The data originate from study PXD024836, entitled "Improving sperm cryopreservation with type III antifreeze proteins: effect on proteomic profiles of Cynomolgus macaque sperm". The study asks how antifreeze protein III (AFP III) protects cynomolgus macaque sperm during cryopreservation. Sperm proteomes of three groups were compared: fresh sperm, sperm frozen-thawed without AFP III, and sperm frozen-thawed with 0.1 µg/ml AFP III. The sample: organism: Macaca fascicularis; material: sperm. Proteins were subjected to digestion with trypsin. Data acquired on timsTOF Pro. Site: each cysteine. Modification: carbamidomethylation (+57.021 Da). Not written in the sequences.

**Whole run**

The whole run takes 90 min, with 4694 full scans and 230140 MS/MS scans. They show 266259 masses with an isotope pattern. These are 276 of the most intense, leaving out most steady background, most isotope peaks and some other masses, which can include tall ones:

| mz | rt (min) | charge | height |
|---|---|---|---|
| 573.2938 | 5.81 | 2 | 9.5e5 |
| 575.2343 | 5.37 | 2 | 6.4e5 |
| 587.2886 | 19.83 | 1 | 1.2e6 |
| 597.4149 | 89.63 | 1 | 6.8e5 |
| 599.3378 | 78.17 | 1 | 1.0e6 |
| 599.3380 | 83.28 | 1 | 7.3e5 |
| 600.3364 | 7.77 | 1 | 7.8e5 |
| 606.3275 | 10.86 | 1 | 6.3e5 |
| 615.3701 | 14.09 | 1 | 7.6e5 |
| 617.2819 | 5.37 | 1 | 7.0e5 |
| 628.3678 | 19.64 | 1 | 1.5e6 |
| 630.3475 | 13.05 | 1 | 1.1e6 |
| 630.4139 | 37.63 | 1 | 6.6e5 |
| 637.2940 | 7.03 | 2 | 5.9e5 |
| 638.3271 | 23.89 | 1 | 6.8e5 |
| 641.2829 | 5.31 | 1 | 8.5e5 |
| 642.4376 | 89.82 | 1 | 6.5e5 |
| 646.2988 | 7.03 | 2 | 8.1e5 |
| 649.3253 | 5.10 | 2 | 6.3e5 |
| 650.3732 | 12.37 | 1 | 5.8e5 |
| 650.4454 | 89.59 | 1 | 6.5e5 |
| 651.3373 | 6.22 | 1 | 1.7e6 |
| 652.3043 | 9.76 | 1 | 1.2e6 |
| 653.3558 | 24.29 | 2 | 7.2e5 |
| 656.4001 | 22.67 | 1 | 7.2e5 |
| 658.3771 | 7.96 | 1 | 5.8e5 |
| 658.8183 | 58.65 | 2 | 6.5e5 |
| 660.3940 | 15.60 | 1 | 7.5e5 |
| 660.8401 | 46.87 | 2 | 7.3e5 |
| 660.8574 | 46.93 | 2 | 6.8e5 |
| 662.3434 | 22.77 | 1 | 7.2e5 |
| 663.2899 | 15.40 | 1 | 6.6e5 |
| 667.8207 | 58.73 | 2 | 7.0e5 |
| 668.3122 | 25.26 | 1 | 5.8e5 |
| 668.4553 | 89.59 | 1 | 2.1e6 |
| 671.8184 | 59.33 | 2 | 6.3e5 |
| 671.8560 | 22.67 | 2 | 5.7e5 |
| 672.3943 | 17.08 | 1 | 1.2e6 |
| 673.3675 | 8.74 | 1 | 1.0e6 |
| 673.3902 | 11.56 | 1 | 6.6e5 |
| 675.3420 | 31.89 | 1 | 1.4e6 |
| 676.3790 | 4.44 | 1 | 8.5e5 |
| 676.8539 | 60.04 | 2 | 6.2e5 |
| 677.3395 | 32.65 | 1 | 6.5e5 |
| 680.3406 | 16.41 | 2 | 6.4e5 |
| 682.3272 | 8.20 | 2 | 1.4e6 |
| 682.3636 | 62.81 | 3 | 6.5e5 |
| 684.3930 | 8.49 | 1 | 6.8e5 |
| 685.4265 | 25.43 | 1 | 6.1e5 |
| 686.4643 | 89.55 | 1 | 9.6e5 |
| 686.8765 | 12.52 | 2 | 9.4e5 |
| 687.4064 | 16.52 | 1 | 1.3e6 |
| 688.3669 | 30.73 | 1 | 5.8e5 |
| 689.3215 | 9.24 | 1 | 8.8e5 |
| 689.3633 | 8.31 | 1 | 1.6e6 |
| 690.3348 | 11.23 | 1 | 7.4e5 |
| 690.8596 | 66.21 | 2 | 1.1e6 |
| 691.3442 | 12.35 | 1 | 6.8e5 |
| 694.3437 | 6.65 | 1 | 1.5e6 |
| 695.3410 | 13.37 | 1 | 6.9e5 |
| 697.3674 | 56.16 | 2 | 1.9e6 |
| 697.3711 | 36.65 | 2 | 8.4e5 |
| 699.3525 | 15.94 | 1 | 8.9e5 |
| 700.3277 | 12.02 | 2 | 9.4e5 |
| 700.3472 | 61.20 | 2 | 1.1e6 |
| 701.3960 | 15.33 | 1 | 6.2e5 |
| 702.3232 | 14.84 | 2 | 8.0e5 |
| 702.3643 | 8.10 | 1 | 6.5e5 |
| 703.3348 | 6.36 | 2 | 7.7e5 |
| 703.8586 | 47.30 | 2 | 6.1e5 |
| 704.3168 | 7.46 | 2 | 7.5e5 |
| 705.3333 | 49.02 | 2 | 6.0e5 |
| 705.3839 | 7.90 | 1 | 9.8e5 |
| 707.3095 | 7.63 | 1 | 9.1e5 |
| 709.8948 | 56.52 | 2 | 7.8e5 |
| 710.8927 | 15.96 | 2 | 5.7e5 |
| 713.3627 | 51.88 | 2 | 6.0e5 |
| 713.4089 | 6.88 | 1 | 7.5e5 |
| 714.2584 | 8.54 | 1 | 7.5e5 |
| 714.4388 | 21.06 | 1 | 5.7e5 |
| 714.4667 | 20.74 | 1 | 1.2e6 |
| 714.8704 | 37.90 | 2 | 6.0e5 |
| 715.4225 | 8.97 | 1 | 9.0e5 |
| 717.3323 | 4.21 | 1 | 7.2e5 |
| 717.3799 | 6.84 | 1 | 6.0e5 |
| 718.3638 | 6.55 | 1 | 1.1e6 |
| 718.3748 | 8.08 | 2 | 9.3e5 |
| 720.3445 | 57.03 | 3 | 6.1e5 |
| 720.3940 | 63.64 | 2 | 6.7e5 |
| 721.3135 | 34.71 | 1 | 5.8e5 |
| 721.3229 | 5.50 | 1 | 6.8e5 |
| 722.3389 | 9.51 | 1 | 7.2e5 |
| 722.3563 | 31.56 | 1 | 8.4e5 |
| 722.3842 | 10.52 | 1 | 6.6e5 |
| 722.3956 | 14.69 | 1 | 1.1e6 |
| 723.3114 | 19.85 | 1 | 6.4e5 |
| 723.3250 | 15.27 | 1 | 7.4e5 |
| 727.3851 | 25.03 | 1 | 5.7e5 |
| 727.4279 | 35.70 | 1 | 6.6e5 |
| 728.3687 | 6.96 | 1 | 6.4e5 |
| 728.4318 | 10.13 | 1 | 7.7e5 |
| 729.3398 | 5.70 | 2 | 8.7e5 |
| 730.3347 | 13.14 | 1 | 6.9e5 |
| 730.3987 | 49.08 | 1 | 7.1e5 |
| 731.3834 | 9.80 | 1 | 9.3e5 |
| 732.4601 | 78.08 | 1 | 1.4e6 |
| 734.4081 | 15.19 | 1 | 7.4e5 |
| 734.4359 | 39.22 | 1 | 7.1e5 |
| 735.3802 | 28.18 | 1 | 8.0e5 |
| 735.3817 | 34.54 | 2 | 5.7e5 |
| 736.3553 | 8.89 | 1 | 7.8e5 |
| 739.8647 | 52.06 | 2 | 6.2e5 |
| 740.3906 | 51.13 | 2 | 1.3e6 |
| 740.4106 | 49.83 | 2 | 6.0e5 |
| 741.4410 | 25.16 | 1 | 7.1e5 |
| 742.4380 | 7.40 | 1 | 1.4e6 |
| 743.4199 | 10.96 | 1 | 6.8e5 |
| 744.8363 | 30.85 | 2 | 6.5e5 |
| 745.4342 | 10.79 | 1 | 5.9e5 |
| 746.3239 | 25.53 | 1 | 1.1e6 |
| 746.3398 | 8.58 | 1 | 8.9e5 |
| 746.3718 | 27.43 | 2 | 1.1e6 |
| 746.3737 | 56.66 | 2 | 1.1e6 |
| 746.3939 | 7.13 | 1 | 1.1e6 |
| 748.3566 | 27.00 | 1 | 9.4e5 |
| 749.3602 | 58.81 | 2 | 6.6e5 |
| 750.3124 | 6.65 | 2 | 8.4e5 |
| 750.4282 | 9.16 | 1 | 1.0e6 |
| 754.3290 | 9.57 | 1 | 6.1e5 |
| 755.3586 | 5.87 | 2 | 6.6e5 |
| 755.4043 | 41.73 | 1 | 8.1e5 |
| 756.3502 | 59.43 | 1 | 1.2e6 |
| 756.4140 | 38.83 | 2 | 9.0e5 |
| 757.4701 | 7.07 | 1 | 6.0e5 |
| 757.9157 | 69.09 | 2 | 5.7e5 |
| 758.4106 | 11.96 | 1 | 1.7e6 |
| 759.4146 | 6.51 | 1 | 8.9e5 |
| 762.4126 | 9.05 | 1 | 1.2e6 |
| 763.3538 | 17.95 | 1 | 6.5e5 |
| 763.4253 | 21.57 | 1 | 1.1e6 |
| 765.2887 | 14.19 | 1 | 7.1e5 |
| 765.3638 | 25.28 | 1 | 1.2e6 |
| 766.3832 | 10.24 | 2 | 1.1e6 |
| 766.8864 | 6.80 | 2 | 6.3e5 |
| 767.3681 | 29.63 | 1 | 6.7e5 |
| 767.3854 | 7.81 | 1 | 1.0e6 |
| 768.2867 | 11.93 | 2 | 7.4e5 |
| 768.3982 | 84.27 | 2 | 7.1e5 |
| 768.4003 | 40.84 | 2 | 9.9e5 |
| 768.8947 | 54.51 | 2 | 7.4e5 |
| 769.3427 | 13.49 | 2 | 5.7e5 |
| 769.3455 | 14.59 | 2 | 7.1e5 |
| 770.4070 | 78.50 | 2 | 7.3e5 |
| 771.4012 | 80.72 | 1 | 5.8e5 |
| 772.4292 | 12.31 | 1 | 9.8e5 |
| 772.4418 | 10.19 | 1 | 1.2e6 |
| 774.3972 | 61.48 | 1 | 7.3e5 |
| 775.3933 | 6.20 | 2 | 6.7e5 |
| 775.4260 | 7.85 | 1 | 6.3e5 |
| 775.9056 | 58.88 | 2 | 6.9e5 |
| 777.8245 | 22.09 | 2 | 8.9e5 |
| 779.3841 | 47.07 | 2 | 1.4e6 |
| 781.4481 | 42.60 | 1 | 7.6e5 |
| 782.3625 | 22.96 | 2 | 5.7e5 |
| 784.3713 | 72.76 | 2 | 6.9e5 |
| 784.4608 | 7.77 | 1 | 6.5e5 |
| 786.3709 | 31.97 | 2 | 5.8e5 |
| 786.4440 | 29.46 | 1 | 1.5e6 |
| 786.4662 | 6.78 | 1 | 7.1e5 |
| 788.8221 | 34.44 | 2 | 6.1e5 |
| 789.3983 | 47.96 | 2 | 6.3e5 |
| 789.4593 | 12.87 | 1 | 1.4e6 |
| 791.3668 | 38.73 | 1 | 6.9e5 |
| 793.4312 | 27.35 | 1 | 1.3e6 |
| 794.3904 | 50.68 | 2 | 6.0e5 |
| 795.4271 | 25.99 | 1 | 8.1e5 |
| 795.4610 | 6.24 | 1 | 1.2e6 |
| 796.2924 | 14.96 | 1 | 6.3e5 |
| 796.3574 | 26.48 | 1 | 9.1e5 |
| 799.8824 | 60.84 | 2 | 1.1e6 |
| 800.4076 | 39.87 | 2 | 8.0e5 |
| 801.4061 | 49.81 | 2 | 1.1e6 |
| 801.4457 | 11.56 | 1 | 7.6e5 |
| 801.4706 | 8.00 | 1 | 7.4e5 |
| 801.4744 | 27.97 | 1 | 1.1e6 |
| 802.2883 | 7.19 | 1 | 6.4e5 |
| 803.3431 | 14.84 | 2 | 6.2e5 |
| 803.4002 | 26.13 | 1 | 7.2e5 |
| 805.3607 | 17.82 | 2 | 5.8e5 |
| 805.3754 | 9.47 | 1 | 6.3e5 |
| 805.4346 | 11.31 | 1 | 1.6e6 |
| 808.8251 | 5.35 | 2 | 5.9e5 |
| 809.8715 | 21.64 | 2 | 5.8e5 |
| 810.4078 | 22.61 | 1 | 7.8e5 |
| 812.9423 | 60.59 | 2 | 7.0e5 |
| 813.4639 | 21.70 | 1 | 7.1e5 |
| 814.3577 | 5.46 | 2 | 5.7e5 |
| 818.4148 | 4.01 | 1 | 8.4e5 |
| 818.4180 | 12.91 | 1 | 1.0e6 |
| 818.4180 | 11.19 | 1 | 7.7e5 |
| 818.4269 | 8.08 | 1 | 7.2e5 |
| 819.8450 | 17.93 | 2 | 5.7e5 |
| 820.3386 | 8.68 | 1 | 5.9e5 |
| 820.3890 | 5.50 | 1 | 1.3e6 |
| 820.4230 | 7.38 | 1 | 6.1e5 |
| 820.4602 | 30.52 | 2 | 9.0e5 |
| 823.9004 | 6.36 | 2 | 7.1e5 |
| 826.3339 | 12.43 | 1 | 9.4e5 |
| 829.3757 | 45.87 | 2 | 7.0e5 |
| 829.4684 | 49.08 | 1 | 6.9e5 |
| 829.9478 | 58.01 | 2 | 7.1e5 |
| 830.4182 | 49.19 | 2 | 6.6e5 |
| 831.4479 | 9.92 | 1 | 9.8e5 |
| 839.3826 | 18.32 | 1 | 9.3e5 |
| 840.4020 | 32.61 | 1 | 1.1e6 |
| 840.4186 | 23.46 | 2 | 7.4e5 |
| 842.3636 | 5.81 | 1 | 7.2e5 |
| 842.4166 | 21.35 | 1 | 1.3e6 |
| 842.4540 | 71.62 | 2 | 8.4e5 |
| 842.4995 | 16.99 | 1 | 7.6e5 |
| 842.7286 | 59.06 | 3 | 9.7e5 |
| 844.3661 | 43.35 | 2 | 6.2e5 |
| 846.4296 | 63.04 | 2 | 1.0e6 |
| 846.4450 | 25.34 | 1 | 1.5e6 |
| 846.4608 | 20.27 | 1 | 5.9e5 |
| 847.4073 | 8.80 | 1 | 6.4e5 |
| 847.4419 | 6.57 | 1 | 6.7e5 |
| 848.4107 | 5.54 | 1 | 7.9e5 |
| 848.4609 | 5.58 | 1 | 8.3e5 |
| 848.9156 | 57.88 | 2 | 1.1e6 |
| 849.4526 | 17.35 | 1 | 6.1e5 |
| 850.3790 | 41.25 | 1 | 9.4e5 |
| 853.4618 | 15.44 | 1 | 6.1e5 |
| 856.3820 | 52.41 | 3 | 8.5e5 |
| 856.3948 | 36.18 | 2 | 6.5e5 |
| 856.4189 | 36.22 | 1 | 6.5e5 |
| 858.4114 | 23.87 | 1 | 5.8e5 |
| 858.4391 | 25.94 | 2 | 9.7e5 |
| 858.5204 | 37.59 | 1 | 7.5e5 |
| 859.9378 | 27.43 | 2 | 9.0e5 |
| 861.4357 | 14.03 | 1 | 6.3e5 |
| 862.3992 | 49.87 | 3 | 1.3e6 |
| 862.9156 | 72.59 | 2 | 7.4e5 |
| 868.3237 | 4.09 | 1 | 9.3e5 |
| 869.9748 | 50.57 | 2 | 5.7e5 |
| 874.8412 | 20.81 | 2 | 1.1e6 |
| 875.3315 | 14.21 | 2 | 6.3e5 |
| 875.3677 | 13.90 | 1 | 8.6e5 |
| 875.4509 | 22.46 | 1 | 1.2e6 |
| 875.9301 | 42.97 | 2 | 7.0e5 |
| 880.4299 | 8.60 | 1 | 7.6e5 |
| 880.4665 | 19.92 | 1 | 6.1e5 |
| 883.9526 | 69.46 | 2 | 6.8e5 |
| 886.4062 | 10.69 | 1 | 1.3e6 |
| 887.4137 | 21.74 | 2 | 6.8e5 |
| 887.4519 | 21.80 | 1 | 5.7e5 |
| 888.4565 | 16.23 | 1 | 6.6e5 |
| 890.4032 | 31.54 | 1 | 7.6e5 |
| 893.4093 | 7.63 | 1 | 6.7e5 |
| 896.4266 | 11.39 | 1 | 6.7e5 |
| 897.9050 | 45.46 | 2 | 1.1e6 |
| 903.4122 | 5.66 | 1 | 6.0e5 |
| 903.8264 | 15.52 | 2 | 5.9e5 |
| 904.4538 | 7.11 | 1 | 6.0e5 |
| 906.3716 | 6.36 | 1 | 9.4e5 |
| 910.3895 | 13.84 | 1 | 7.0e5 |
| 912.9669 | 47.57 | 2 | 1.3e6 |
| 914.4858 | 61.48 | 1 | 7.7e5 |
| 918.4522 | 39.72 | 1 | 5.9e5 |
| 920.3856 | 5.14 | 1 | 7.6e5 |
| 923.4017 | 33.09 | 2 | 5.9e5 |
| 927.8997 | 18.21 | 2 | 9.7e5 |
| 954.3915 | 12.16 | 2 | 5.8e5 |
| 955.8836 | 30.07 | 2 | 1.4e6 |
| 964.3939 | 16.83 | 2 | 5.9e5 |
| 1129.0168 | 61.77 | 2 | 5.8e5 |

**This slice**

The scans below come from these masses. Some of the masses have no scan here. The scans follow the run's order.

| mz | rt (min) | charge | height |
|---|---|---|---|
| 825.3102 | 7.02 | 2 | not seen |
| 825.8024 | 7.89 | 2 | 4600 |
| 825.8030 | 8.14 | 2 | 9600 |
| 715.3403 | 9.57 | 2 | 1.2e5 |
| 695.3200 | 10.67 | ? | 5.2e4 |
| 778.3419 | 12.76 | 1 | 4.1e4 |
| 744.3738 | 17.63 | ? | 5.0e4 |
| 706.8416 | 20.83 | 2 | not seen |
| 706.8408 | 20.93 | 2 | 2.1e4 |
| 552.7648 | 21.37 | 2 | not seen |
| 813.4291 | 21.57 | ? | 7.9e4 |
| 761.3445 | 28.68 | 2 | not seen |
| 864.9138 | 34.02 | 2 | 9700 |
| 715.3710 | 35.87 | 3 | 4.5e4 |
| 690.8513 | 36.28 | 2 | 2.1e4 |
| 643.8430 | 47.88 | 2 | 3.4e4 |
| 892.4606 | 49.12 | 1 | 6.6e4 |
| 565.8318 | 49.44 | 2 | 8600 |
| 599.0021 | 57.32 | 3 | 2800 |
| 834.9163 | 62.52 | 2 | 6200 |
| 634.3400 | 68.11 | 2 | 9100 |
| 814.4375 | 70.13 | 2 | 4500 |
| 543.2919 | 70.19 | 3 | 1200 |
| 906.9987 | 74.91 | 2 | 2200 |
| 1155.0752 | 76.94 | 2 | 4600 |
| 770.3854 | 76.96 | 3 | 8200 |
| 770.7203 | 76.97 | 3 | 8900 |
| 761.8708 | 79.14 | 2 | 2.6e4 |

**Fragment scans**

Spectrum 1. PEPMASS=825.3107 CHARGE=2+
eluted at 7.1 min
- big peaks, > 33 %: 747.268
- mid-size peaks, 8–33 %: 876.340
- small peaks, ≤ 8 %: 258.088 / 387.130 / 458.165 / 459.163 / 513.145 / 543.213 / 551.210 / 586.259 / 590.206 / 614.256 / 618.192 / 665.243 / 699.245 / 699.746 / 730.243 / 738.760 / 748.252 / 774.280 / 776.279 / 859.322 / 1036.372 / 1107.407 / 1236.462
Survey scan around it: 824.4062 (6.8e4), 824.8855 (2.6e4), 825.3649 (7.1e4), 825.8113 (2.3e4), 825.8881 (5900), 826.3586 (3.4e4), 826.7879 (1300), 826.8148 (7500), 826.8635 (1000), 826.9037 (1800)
Interpreted peaks:
internal PC: 258.09
internal PCE: 387.13
internal PCEA: 458.17
b5+: 543.21
y4+: 551.21
a6+: 586.26
b6+: 614.26
internal PCEAC: 618.19
y5+: 665.24
internal PNNCED: 730.24
y12-NH3++: 738.76
y12++: 747.27
b7+: 774.28
y7-NH3+: 859.32
y7+: 876.34
y8+: 1036.37
y9+: 1107.41
y10+: 1236.46
Matches: {"GVPCEACPNNCEDK": "99%"}

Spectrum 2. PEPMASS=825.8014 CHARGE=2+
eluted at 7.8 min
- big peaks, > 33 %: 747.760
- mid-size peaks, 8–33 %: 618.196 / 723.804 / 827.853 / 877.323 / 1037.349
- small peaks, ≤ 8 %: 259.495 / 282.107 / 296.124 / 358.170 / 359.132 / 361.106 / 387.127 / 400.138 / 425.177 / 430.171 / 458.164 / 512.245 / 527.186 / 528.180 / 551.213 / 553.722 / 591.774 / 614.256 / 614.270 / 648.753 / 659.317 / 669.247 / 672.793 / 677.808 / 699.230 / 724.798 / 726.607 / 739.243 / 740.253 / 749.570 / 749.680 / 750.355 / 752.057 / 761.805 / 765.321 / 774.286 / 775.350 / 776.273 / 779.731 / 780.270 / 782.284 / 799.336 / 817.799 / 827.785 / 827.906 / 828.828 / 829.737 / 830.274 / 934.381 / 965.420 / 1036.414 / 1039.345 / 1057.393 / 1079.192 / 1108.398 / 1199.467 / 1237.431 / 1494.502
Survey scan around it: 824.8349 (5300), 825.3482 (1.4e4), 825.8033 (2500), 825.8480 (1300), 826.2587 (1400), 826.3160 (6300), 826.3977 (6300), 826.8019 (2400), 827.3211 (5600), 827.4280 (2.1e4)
Relative to scan 1, this peptide measures about 0.98 Da heavier. Shared peaks include that scan's b6+, b7+ and y4+. Shifted by that mass, divided by the ion's charge: scan 1's y7+ to 877.32, y8+ to 1037.35, y9+ to 1108.40, y10+ to 1237.43, y12++ to 747.76.
Interpreted peaks:
internal PCE: 387.13
y7-H2O++: 430.17
internal PCEA: 458.16
y4+: 551.21
b6+: 614.26
internal PCEAC: 618.20
y11++: 699.23
y12-NH3++: 739.24
y12++: 747.76
b7+: 774.29
y6+: 780.27
y7+: 877.32
y8+: 1037.35
y9+: 1108.40
y10+: 1237.43
y12+: 1494.50
Matches: {"GVPCEACPNN[Deamidated]CEDK": "60%", "GVPCEACPN[Deamidated]NCEDK": "35%"}

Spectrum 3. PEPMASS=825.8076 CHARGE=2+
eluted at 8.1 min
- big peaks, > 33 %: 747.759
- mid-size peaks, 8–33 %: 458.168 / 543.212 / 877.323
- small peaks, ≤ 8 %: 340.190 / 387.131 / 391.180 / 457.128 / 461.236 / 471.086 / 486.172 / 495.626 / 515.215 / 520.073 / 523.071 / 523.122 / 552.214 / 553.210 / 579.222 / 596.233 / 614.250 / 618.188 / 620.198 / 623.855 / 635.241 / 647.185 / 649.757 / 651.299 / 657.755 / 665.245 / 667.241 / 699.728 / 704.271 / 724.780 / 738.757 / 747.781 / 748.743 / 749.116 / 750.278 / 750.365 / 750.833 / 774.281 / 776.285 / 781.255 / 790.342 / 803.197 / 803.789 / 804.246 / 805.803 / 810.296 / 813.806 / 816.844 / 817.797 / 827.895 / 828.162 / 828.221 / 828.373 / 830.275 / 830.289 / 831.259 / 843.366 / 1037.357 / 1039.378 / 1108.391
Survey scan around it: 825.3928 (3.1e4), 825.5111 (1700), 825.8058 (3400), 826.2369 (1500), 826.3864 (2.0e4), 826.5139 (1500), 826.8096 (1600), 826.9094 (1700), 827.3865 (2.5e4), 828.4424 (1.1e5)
Against scan 1, the neutral mass is about 0.99 Da heavier. The peaks in common include that scan's b5+, b6+, b7+ and y5+. Moved by the same mass, divided by the ion's charge: that scan's y7+ to 877.32, y8+ to 1037.36, y9+ to 1108.39, y12++ to 747.76.
Interpreted peaks:
internal PCE: 387.13
y3+: 391.18
internal PCEA: 458.17
b5+: 543.21
b6-H2O+: 596.23
b6+: 614.25
y5+: 665.25
y12-H2O++: 738.76
y12++: 747.76
b7+: 774.28
y7+: 877.32
y8+: 1037.36
y9+: 1108.39
Matches: {"GVPCEACPN[Deamidated]NCEDK": "85%"}

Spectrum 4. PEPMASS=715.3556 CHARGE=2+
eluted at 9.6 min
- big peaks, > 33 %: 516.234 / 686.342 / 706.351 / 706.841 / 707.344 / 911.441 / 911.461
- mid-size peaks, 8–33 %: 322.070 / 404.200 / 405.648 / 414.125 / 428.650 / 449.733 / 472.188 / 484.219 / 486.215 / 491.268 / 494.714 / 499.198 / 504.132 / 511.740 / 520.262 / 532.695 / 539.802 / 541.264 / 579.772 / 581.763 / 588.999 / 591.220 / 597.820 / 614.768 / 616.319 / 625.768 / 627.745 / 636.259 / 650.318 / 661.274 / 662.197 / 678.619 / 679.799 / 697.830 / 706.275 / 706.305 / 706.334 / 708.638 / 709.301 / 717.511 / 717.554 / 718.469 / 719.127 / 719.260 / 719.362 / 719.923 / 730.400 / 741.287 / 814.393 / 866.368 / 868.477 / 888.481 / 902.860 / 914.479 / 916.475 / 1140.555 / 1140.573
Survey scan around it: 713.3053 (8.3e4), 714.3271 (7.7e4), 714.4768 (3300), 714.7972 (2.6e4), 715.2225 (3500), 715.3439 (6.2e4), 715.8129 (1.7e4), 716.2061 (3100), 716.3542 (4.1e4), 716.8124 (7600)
Interpreted peaks:
y4+: 516.23
b5+: 616.32
y6+: 686.34
prec-H2O++: 706.35
prec-NH3++: 706.84
prec-NH3++ 13C: 707.34
y7+: 814.39
y8+: 911.46
b8+: 914.48
b10+: 1140.57
Matches: {"QAYRPQGLPEDR": "90%"}

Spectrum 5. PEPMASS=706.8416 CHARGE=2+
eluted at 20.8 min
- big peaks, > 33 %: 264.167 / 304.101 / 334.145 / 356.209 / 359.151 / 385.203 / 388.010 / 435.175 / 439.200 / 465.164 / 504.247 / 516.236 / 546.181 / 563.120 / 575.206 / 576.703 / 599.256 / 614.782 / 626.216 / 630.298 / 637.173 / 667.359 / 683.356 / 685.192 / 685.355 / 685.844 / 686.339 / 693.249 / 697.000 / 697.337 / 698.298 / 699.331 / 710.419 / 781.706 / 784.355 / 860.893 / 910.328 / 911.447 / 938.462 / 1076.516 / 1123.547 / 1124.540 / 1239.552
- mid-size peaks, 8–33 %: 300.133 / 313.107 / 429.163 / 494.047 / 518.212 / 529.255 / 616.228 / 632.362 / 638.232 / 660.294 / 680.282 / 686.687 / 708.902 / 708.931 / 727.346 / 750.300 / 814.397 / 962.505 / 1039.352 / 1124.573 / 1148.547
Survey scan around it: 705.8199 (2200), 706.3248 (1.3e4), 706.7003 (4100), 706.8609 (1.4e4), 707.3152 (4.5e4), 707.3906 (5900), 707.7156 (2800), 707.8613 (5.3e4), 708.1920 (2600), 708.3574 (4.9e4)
Compared with scan 4, this peptide measures about 17.03 Da lighter. Shared peaks include that scan's y4+, y6+, y7+ and y8+. Moved by the same mass: that scan's b10+ to 1123.55.
Interpreted peaks:
y4+: 516.24
y6+: 686.34
b6+: 727.35
y7+: 814.40
y8+: 911.45
b10+: 1123.55
Matches: {"[Gln->pyro-Glu]-QAYRPQGLPEDR": "90%"}

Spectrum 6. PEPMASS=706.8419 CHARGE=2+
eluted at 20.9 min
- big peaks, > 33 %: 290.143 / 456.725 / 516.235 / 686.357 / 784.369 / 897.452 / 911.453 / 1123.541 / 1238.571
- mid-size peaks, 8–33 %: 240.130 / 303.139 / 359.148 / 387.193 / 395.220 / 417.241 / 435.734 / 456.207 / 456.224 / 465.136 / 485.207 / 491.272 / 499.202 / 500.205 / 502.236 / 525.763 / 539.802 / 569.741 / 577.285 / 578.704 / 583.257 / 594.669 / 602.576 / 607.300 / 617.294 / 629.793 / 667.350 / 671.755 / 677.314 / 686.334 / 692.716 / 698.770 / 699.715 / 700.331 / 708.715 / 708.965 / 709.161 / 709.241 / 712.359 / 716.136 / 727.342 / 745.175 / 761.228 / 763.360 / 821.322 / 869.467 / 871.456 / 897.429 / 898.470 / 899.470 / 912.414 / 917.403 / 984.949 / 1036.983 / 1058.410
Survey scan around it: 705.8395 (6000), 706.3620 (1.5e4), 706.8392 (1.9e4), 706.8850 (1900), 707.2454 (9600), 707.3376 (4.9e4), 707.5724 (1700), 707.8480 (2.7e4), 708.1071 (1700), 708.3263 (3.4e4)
Same precursor as scan 5 and at about the same time. Shared peaks include that scan's b6+, b10+, y4+, y6+ and y8+.
Interpreted peaks:
y2+: 290.14
y8++: 456.22
b4-NH3+: 485.21
y4-NH3+: 499.20
b4+: 502.24
y4+: 516.24
y9-NH3++: 525.76
y10-NH3++: 607.30
y6+: 686.33
b6+: 727.34
b7+: 784.37
b8+: 897.45
y8+: 911.45
b10+: 1123.54
b11+: 1238.57
Matches: {"[Gln->pyro-Glu]-QAYRPQGLPEDR": "99%"}

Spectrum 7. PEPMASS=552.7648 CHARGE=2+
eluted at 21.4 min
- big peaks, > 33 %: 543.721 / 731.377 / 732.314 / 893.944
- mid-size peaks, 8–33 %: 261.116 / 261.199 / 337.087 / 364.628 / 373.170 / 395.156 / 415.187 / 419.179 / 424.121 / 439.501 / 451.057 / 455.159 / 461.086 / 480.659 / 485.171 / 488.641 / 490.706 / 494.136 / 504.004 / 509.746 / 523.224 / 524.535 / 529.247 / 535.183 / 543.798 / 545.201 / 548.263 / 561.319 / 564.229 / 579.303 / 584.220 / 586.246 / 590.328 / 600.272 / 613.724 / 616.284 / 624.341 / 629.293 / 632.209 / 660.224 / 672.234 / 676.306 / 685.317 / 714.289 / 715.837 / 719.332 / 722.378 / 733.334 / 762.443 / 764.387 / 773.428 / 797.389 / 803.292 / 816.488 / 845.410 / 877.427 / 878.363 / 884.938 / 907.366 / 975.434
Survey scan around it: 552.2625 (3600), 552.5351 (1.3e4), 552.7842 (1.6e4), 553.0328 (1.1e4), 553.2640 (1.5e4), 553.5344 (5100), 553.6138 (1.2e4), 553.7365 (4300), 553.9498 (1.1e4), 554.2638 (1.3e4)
Interpreted peaks: -
Matches: no confident match

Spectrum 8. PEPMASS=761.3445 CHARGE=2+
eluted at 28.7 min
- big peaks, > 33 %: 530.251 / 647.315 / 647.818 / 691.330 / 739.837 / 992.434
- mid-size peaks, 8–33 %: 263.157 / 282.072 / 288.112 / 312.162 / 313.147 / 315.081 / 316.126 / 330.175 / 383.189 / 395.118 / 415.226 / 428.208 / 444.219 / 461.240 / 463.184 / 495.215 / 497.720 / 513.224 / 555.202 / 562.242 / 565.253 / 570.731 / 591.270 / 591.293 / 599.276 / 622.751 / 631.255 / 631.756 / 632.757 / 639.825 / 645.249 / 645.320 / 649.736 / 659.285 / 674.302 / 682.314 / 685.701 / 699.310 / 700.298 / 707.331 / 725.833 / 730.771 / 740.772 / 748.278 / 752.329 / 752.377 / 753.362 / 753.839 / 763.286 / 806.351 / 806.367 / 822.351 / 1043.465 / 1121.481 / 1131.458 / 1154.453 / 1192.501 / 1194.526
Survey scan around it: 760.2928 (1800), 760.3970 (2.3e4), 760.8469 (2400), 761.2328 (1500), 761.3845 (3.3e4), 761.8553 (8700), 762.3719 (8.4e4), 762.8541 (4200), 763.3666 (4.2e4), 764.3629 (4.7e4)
Interpreted peaks:
b3-H2O+: 312.16
b3-NH3+: 313.15
b3+: 330.18
y3-NH3+: 444.22
y3+: 461.24
b5-NH3+: 513.22
b5+: 530.25
y5-NH3+: 674.30
y10++: 682.31
y5+: 691.33
b6-NH3+: 699.31
y11++: 725.83
prec-H2O++: 752.33
y6+: 806.37
y7+: 992.43
y8+: 1121.48
y9+: 1192.50
Matches: {"ASK[Carbamyl]AEWDTEQWK": "90%"}

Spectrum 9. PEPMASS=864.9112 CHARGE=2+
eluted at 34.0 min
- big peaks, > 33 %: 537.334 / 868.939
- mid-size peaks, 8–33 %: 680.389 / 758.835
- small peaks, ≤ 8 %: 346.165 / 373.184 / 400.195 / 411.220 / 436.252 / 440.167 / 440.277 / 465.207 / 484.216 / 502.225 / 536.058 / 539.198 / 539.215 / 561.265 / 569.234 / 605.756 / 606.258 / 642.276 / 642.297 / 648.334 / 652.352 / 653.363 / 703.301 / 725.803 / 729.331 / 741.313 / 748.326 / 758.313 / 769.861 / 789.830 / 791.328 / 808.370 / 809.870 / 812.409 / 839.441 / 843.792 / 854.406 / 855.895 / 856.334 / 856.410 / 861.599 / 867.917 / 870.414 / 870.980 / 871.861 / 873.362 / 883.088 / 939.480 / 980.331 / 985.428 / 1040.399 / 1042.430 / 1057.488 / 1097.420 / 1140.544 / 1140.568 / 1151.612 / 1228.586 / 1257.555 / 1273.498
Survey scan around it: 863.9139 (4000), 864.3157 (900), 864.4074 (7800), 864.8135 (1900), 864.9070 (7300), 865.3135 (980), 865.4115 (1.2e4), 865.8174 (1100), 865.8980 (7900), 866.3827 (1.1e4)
Interpreted peaks:
b3+: 373.18
y7-NH3++: 411.22
y4+: 440.28
b4-H2O+: 484.22
b4+: 502.23
y5+: 537.33
y6+: 652.35
b6+: 703.30
y13++: 758.84
y14++: 808.37
prec-H2O++: 855.90
prec-NH3++: 856.41
b8-H2O+: 873.36
y8+: 939.48
y10+: 1140.57
Matches: {"IVCESNSTWDPPVPK": "99%"}

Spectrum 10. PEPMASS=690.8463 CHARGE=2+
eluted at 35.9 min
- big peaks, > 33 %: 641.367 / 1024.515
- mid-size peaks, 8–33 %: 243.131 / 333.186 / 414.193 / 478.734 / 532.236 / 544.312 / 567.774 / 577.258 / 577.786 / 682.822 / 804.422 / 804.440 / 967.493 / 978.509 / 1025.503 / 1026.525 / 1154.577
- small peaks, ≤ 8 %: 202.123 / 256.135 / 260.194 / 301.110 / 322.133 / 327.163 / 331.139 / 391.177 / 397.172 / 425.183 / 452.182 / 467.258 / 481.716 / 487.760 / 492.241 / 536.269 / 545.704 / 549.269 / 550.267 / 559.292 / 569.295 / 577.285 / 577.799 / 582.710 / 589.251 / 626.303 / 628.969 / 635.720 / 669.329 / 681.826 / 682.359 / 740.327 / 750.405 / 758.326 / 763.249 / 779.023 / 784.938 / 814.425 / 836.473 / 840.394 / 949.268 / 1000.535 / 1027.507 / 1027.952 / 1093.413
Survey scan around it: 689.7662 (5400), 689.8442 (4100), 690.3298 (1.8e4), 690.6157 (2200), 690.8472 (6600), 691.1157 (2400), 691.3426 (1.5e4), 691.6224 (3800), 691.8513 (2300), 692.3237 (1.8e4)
Interpreted peaks:
b4-NH3+: 397.17
b4+: 414.19
internal PGQLA: 467.26
y5+: 544.31
b5+: 577.26
y6+: 641.37
prec-H2O++: 681.83
b6+: 740.33
y7+: 804.44
y8+: 967.49
y9+: 1024.52
Matches: {"DLQGYYPGQLAR": "90%"}

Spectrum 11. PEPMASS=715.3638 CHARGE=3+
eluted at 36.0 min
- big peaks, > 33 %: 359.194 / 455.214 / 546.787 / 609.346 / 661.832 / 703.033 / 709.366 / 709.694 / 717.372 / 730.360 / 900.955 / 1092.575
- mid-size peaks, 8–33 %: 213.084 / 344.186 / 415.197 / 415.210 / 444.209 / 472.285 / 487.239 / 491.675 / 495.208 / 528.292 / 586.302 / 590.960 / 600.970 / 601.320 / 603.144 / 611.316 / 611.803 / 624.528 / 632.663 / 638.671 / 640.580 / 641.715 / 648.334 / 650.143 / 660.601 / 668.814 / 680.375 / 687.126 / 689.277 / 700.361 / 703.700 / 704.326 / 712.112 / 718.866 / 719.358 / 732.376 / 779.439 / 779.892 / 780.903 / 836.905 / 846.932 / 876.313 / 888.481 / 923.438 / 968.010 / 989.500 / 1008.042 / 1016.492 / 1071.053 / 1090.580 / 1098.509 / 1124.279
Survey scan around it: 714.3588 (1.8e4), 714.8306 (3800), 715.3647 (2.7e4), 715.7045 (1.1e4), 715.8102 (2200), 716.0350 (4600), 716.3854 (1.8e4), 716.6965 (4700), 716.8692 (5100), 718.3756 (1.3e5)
Interpreted peaks:
b2-H2O+: 213.08
b3+: 344.19
y3+: 359.19
b4-H2O+: 455.21
y4+: 472.29
y10++: 546.79
b5+: 586.30
y16+++: 600.97
y5+: 609.35
y11++: 611.32
y17+++: 638.67
y12++: 661.83
y6+: 680.38
prec-H2O+++: 709.37
prec-NH3+++: 709.69
y13++: 730.36
y7+: 779.44
y14++: 779.89
b15++: 836.91
y16++: 900.96
y18++: 1008.04
y10+: 1092.58
Matches: {"ETIELVHTEPTDVAHLPSR": "99%"}

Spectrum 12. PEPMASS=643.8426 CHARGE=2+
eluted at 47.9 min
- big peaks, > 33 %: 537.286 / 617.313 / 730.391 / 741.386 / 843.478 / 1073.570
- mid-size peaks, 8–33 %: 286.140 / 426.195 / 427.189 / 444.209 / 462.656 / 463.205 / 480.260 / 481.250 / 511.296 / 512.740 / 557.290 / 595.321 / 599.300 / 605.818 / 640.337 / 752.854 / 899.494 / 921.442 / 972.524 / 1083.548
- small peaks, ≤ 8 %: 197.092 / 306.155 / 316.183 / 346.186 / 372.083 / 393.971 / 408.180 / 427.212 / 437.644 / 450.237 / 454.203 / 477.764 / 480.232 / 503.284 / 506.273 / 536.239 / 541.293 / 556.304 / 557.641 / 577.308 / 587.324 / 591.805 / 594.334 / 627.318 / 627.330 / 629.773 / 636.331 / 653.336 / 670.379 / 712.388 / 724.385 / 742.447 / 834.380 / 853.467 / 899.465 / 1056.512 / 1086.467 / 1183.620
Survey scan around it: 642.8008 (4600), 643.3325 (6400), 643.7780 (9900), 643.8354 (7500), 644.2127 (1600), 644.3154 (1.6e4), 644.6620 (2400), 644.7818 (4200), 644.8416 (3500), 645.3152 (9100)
Interpreted peaks:
b2-NH3+: 197.09
b4-H2O+: 426.20
b4-NH3+: 427.19
b4+: 444.21
b8++: 477.76
y3+: 480.26
internal IIHF: 511.30
y8++: 537.29
b5+: 557.29
y4+: 617.31
b6-NH3+: 653.34
b6+: 670.38
y5+: 730.39
y6+: 843.48
y7+: 972.52
y8+: 1073.57
Matches: {"NVTEIIHFWK": "99%"}

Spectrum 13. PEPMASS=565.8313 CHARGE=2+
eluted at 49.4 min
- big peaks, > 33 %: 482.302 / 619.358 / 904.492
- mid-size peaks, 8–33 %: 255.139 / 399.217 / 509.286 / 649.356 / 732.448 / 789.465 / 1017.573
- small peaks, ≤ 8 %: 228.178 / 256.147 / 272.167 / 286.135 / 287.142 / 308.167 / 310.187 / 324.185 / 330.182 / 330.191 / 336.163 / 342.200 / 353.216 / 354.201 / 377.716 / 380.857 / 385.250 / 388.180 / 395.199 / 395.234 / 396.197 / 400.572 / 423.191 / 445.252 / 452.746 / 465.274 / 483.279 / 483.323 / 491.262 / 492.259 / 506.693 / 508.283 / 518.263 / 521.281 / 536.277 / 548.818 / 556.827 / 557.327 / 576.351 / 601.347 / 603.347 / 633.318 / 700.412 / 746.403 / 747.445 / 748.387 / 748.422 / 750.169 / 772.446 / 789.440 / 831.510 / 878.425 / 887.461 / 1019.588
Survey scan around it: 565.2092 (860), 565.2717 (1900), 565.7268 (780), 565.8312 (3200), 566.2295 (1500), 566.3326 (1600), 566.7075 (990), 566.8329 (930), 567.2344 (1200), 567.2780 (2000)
Interpreted peaks:
y2-NH3+: 255.14
y2+: 272.17
internal LDG: 286.14
internal GLH: 308.17
y5++: 310.19
b3-H2O+: 324.19
b3+: 342.20
y3+: 385.25
y7++: 395.23
b4+: 399.22
internal DGLH: 423.19
internal HPLP: 445.25
y8++: 452.75
y4-NH3+: 465.27
y4+: 482.30
y9++: 509.29
prec-H2O++: 556.83
y5+: 619.36
b6+: 649.36
y6+: 732.45
b7+: 746.40
y7-NH3+: 772.45
y7+: 789.47
y8-NH3+: 887.46
y8+: 904.49
y9+: 1017.57
Matches: {"LLDGLHPLPR": "99%"}

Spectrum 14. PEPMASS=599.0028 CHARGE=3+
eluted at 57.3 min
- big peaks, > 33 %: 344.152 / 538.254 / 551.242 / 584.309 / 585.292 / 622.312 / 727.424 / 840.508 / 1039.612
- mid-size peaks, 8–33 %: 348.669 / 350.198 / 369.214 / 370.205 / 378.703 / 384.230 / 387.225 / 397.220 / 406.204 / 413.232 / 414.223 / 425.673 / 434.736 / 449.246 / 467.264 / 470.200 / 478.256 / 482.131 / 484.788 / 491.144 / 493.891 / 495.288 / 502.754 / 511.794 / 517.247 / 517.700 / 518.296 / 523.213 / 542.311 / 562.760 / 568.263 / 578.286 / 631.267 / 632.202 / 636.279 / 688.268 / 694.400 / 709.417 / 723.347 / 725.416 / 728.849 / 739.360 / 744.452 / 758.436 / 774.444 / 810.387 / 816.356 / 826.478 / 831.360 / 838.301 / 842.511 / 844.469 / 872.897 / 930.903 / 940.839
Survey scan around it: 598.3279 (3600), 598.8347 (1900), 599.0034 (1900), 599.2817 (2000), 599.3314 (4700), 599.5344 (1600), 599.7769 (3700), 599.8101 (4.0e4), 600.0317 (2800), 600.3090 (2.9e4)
Interpreted peaks:
b3+: 344.15
internal QQL: 370.21
b6++: 378.70
b7++: 414.22
b8++: 478.26
y9++: 484.79
y10-NH3++: 511.79
b5-NH3+: 568.26
b5+: 585.29
y7-H2O+: 709.42
y7+: 727.42
b6-NH3+: 739.36
b7-NH3+: 810.39
y8+: 840.51
y10+: 1039.61
Matches: {"TNQQLK[Carbamyl]AQLEGIIAPK": "40%"}

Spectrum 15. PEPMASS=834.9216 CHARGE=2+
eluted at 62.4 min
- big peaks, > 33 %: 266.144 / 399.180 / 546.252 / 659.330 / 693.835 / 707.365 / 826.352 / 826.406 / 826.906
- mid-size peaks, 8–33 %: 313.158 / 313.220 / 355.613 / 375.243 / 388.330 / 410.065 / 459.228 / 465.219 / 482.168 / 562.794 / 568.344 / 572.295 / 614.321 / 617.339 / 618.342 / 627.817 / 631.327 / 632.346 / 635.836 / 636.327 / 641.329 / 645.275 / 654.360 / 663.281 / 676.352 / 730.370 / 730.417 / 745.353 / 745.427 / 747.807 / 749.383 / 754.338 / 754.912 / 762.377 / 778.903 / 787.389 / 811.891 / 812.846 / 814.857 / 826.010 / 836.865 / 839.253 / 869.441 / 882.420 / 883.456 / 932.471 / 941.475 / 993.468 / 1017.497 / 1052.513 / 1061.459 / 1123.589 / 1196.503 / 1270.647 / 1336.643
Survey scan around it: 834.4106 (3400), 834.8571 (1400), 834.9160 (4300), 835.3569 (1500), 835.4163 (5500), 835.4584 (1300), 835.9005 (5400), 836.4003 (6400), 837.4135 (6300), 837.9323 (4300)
Interpreted peaks:
b3-H2O+: 266.14
b4+: 399.18
b5+: 546.25
y6+: 617.34
y11++: 635.84
b6-H2O+: 641.33
b6+: 659.33
b7+: 787.39
prec-NH3++: 826.41
y9-NH3+: 993.47
b9+: 1052.51
y10+: 1123.59
y11+: 1270.65
Matches: {"SPVDFLQHQGWGGIK": "30%"}

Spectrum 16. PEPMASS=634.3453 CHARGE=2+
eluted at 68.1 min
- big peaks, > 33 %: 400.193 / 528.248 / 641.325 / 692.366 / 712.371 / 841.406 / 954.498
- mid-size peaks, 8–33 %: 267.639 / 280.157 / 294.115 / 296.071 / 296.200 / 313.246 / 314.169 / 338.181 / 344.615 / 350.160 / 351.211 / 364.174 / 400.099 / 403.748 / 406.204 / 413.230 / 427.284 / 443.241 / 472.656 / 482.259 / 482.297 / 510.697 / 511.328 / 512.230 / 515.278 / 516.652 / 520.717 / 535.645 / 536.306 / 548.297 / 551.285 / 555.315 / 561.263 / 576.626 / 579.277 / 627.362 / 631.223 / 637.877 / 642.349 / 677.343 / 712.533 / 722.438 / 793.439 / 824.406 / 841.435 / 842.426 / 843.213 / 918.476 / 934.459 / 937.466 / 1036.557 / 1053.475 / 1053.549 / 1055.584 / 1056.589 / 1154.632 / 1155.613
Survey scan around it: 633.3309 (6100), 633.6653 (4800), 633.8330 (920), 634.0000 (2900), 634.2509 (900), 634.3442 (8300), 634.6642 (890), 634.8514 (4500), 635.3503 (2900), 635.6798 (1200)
Interpreted peaks:
y3+: 400.19
b4+: 427.28
internal TVLE: 443.24
y4+: 528.25
b6+: 627.36
y5+: 641.33
y6+: 712.37
b7-H2O+: 722.44
y7+: 841.41
y8-NH3+: 937.47
y8+: 954.50
y9+: 1053.55
Matches: {"ITVLEALQHPF": "99%"}

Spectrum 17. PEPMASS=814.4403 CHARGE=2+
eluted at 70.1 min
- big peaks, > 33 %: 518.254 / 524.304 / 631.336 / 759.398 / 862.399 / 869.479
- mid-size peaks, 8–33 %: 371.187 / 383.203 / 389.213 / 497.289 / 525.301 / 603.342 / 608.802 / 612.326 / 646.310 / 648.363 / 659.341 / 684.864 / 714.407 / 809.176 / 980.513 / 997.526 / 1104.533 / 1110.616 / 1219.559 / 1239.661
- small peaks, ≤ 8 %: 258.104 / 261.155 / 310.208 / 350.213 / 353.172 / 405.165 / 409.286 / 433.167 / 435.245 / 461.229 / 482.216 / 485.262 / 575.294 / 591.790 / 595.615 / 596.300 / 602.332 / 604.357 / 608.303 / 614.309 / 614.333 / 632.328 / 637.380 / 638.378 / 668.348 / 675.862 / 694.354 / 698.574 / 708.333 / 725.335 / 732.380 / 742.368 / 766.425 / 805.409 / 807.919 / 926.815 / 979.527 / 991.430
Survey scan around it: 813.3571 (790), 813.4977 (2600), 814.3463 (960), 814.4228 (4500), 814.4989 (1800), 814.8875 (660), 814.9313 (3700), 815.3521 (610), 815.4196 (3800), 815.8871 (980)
Interpreted peaks:
internal QE: 258.10
b2+: 261.16
internal QEL: 371.19
y3+: 383.20
b3+: 389.21
y7++: 435.25
b4+: 518.25
a5+: 603.34
b5-NH3+: 614.31
b5+: 631.34
y5+: 659.34
internal PLYLNL: 714.41
b6-NH3+: 742.37
b6+: 759.40
y7+: 869.48
y8-NH3+: 980.51
y8+: 997.53
y9+: 1110.62
y10+: 1239.66
Matches: {"LFQELQPLYLNLH": "99%"}

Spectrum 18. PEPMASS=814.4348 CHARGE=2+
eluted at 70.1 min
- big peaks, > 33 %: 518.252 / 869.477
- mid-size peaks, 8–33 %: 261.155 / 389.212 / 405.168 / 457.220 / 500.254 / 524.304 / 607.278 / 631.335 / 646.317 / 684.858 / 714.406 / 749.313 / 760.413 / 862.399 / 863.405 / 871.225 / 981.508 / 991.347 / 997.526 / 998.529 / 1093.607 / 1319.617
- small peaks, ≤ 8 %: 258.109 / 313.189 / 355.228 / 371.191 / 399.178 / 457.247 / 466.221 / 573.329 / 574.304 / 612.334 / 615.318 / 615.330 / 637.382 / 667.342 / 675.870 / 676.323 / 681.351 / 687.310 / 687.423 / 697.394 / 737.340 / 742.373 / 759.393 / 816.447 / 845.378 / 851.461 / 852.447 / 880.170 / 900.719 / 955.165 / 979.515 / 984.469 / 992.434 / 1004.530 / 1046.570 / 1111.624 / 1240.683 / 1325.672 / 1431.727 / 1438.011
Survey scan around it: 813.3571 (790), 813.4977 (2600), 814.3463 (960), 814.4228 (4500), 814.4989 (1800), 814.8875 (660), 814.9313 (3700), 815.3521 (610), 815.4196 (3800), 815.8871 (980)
The same precursor as scan 17 and at about the same time. The peaks in common include that scan's b2+, b3+, b4+, b5+, b6+, y7+ and y8+.
Interpreted peaks:
b2+: 261.16
b3+: 389.21
internal FQE: 405.17
b4+: 518.25
b5+: 631.34
internal PLYLNL: 714.41
b6-NH3+: 742.37
b6+: 759.39
y7-NH3+: 852.45
y7+: 869.48
y8+: 997.53
Matches: {"LFQELQPLYLNLH": "85%"}

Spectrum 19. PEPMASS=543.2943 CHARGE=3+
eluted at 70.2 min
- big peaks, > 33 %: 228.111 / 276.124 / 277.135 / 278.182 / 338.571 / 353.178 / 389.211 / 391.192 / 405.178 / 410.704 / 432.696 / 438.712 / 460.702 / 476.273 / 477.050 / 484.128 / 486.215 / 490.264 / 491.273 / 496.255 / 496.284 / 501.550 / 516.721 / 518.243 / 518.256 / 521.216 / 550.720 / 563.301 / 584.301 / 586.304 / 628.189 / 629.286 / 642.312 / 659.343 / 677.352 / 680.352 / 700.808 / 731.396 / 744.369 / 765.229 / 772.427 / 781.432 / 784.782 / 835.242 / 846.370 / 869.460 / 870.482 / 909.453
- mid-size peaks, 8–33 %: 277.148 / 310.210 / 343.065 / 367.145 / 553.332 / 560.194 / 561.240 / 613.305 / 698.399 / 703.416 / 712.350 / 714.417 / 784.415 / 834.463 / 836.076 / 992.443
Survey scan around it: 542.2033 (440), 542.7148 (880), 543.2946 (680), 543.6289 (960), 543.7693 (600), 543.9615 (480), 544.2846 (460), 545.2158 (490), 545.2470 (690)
Same neutral mass as scan 17, in a different charge state and at about the same time. The peaks in common include that scan's b3+, b4+ and y5+.
Interpreted peaks:
b3+: 389.21
a4+: 490.26
y4+: 496.28
b4+: 518.26
y5-NH3+: 642.31
y5+: 659.34
y6+: 772.43
Matches: {"LFQELQPLYLNLH": "80%"}

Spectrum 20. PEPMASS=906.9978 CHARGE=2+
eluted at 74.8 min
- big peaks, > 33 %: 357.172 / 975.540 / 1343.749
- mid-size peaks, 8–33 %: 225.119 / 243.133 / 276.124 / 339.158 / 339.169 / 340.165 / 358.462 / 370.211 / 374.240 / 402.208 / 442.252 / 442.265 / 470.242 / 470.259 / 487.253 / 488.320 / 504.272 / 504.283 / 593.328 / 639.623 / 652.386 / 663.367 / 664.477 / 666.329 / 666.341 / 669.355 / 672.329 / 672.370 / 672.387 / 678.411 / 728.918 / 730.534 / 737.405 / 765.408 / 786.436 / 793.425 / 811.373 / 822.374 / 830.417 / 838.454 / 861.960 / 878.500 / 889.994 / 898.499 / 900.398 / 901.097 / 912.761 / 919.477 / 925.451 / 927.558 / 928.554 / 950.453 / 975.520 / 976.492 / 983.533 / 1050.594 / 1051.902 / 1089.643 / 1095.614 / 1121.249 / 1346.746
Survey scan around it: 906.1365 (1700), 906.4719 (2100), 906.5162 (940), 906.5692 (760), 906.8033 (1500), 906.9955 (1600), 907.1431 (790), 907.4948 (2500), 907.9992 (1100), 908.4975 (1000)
Interpreted peaks:
b2-H2O+: 225.12
b2+: 243.13
b3-H2O+: 339.17
b3+: 357.17
y3+: 374.24
a4+: 442.27
b4+: 470.26
y12-H2O++: 663.37
y5+: 666.34
y12++: 672.39
y13++: 728.92
y6+: 765.41
b8+: 838.45
y7+: 878.50
prec-NH3++: 898.50
y8+: 975.54
y12+: 1343.75
Matches: {"ELNLPTGIPIVYELNK": "99%"}

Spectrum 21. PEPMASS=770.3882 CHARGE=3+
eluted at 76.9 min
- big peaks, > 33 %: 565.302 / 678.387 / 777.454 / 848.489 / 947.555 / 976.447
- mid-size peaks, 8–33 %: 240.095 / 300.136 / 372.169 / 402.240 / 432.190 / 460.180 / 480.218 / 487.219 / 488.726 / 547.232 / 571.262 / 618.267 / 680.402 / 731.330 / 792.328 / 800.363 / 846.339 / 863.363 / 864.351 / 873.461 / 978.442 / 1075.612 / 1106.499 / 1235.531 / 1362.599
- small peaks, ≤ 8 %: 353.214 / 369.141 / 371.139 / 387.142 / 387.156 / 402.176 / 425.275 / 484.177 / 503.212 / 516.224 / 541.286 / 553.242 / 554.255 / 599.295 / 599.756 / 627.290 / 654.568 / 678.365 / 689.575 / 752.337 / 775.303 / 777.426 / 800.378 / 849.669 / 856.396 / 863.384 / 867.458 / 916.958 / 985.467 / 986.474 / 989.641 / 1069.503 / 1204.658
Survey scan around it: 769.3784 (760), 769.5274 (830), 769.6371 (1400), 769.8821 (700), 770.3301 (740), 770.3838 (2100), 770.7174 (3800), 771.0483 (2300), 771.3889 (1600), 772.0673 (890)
Interpreted peaks:
internal PMA: 300.14
y4+: 402.24
b4-NH3+: 460.18
y5+: 565.30
y6+: 678.39
b7-NH3+: 775.30
y7+: 777.45
b7+: 792.33
b8-NH3+: 846.34
y8+: 848.49
b8+: 863.36
y16++: 873.46
y9+: 947.56
b9+: 976.45
y10+: 1075.61
y11+: 1204.66
b12+: 1362.60
Matches: {"QGQYSPMAIEEQVAVIYAGVR": "99%"}

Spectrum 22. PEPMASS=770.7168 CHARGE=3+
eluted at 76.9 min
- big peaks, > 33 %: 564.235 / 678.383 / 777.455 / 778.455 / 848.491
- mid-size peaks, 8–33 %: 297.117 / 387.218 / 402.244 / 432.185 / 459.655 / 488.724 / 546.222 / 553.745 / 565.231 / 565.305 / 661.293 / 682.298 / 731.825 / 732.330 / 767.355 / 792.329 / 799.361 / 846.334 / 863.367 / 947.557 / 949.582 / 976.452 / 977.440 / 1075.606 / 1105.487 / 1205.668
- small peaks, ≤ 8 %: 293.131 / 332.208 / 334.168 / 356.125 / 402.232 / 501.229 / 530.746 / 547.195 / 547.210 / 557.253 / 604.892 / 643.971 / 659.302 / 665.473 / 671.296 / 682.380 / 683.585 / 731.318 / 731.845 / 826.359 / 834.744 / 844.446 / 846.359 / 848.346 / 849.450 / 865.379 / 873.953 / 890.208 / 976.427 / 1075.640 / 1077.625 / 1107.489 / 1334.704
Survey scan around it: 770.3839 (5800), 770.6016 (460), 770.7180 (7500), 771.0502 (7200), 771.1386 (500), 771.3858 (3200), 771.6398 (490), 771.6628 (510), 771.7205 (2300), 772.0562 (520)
Interpreted peaks:
b3-NH3+: 297.12
y4+: 402.24
b5-H2O+: 546.22
b5-NH3+: 547.21
b5+: 564.24
y5+: 565.31
b6+: 661.29
y6+: 678.38
y7+: 777.46
y7+ 13C: 778.46
b7+: 792.33
b8-NH3+: 846.33
y8+: 848.49
b8+: 863.37
y9+: 947.56
b9+: 976.45
y10+: 1075.61
b10+: 1105.49
Matches: {"QGQYSPMAIEEQVAVIYAGVR at M+1": "55%", "QGQYSPMAIEEQ[Deamidated]VAVIYAGVR": "30%"}

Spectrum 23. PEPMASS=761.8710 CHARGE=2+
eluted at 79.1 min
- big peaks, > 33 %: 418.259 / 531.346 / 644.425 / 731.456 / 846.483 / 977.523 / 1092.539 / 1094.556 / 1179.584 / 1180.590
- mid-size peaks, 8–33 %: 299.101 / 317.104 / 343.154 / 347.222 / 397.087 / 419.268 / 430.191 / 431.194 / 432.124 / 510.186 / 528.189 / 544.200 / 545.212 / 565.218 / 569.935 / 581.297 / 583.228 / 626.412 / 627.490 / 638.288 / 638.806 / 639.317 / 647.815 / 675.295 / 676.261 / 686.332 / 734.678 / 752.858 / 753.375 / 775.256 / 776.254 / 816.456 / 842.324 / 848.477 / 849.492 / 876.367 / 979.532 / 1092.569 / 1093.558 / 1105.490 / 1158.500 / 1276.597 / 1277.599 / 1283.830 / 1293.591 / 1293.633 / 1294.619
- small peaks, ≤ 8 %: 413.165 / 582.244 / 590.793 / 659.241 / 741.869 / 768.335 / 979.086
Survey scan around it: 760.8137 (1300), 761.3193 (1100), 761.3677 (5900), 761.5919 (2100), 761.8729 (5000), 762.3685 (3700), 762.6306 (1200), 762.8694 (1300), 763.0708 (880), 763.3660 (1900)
Interpreted peaks: -
Matches: none found

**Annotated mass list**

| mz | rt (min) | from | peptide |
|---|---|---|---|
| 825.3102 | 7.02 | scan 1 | GVPCEACPNNCEDK |
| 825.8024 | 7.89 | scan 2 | GVPCEACPNN[Deamidated]CEDK (site uncertain) |
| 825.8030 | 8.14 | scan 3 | GVPCEACPN[Deamidated]NCEDK |
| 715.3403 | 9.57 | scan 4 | QAYRPQGLPEDR |
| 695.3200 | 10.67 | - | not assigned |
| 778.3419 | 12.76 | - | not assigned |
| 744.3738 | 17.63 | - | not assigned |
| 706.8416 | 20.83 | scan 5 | [Gln->pyro-Glu]-QAYRPQGLPEDR |
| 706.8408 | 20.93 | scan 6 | [Gln->pyro-Glu]-QAYRPQGLPEDR |
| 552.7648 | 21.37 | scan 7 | not assigned |
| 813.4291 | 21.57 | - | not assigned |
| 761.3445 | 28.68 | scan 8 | ASK[Carbamyl]AEWDTEQWK |
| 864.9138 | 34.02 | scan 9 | IVCESNSTWDPPVPK |
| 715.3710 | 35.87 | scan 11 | ETIELVHTEPTDVAHLPSR |
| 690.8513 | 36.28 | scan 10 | DLQGYYPGQLAR |
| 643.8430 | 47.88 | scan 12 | NVTEIIHFWK |
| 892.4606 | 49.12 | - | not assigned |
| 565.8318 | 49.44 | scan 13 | LLDGLHPLPR |
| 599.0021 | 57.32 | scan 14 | TNQQLK[Carbamyl]AQLEGIIAPK (only a guess) |
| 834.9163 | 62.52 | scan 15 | SPVDFLQHQGWGGIK (only a guess) |
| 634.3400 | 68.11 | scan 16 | ITVLEALQHPF |
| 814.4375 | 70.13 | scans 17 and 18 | LFQELQPLYLNLH |
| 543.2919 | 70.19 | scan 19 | LFQELQPLYLNLH (uncertain) |
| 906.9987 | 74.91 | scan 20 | ELNLPTGIPIVYELNK |
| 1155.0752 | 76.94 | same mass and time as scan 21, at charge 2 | QGQYSPMAIEEQVAVIYAGVR |
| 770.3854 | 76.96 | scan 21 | QGQYSPMAIEEQVAVIYAGVR |
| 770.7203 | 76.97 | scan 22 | QGQYSPMAIEEQVAVIYAGVR at M+1 (uncertain) |
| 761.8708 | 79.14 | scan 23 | not assigned |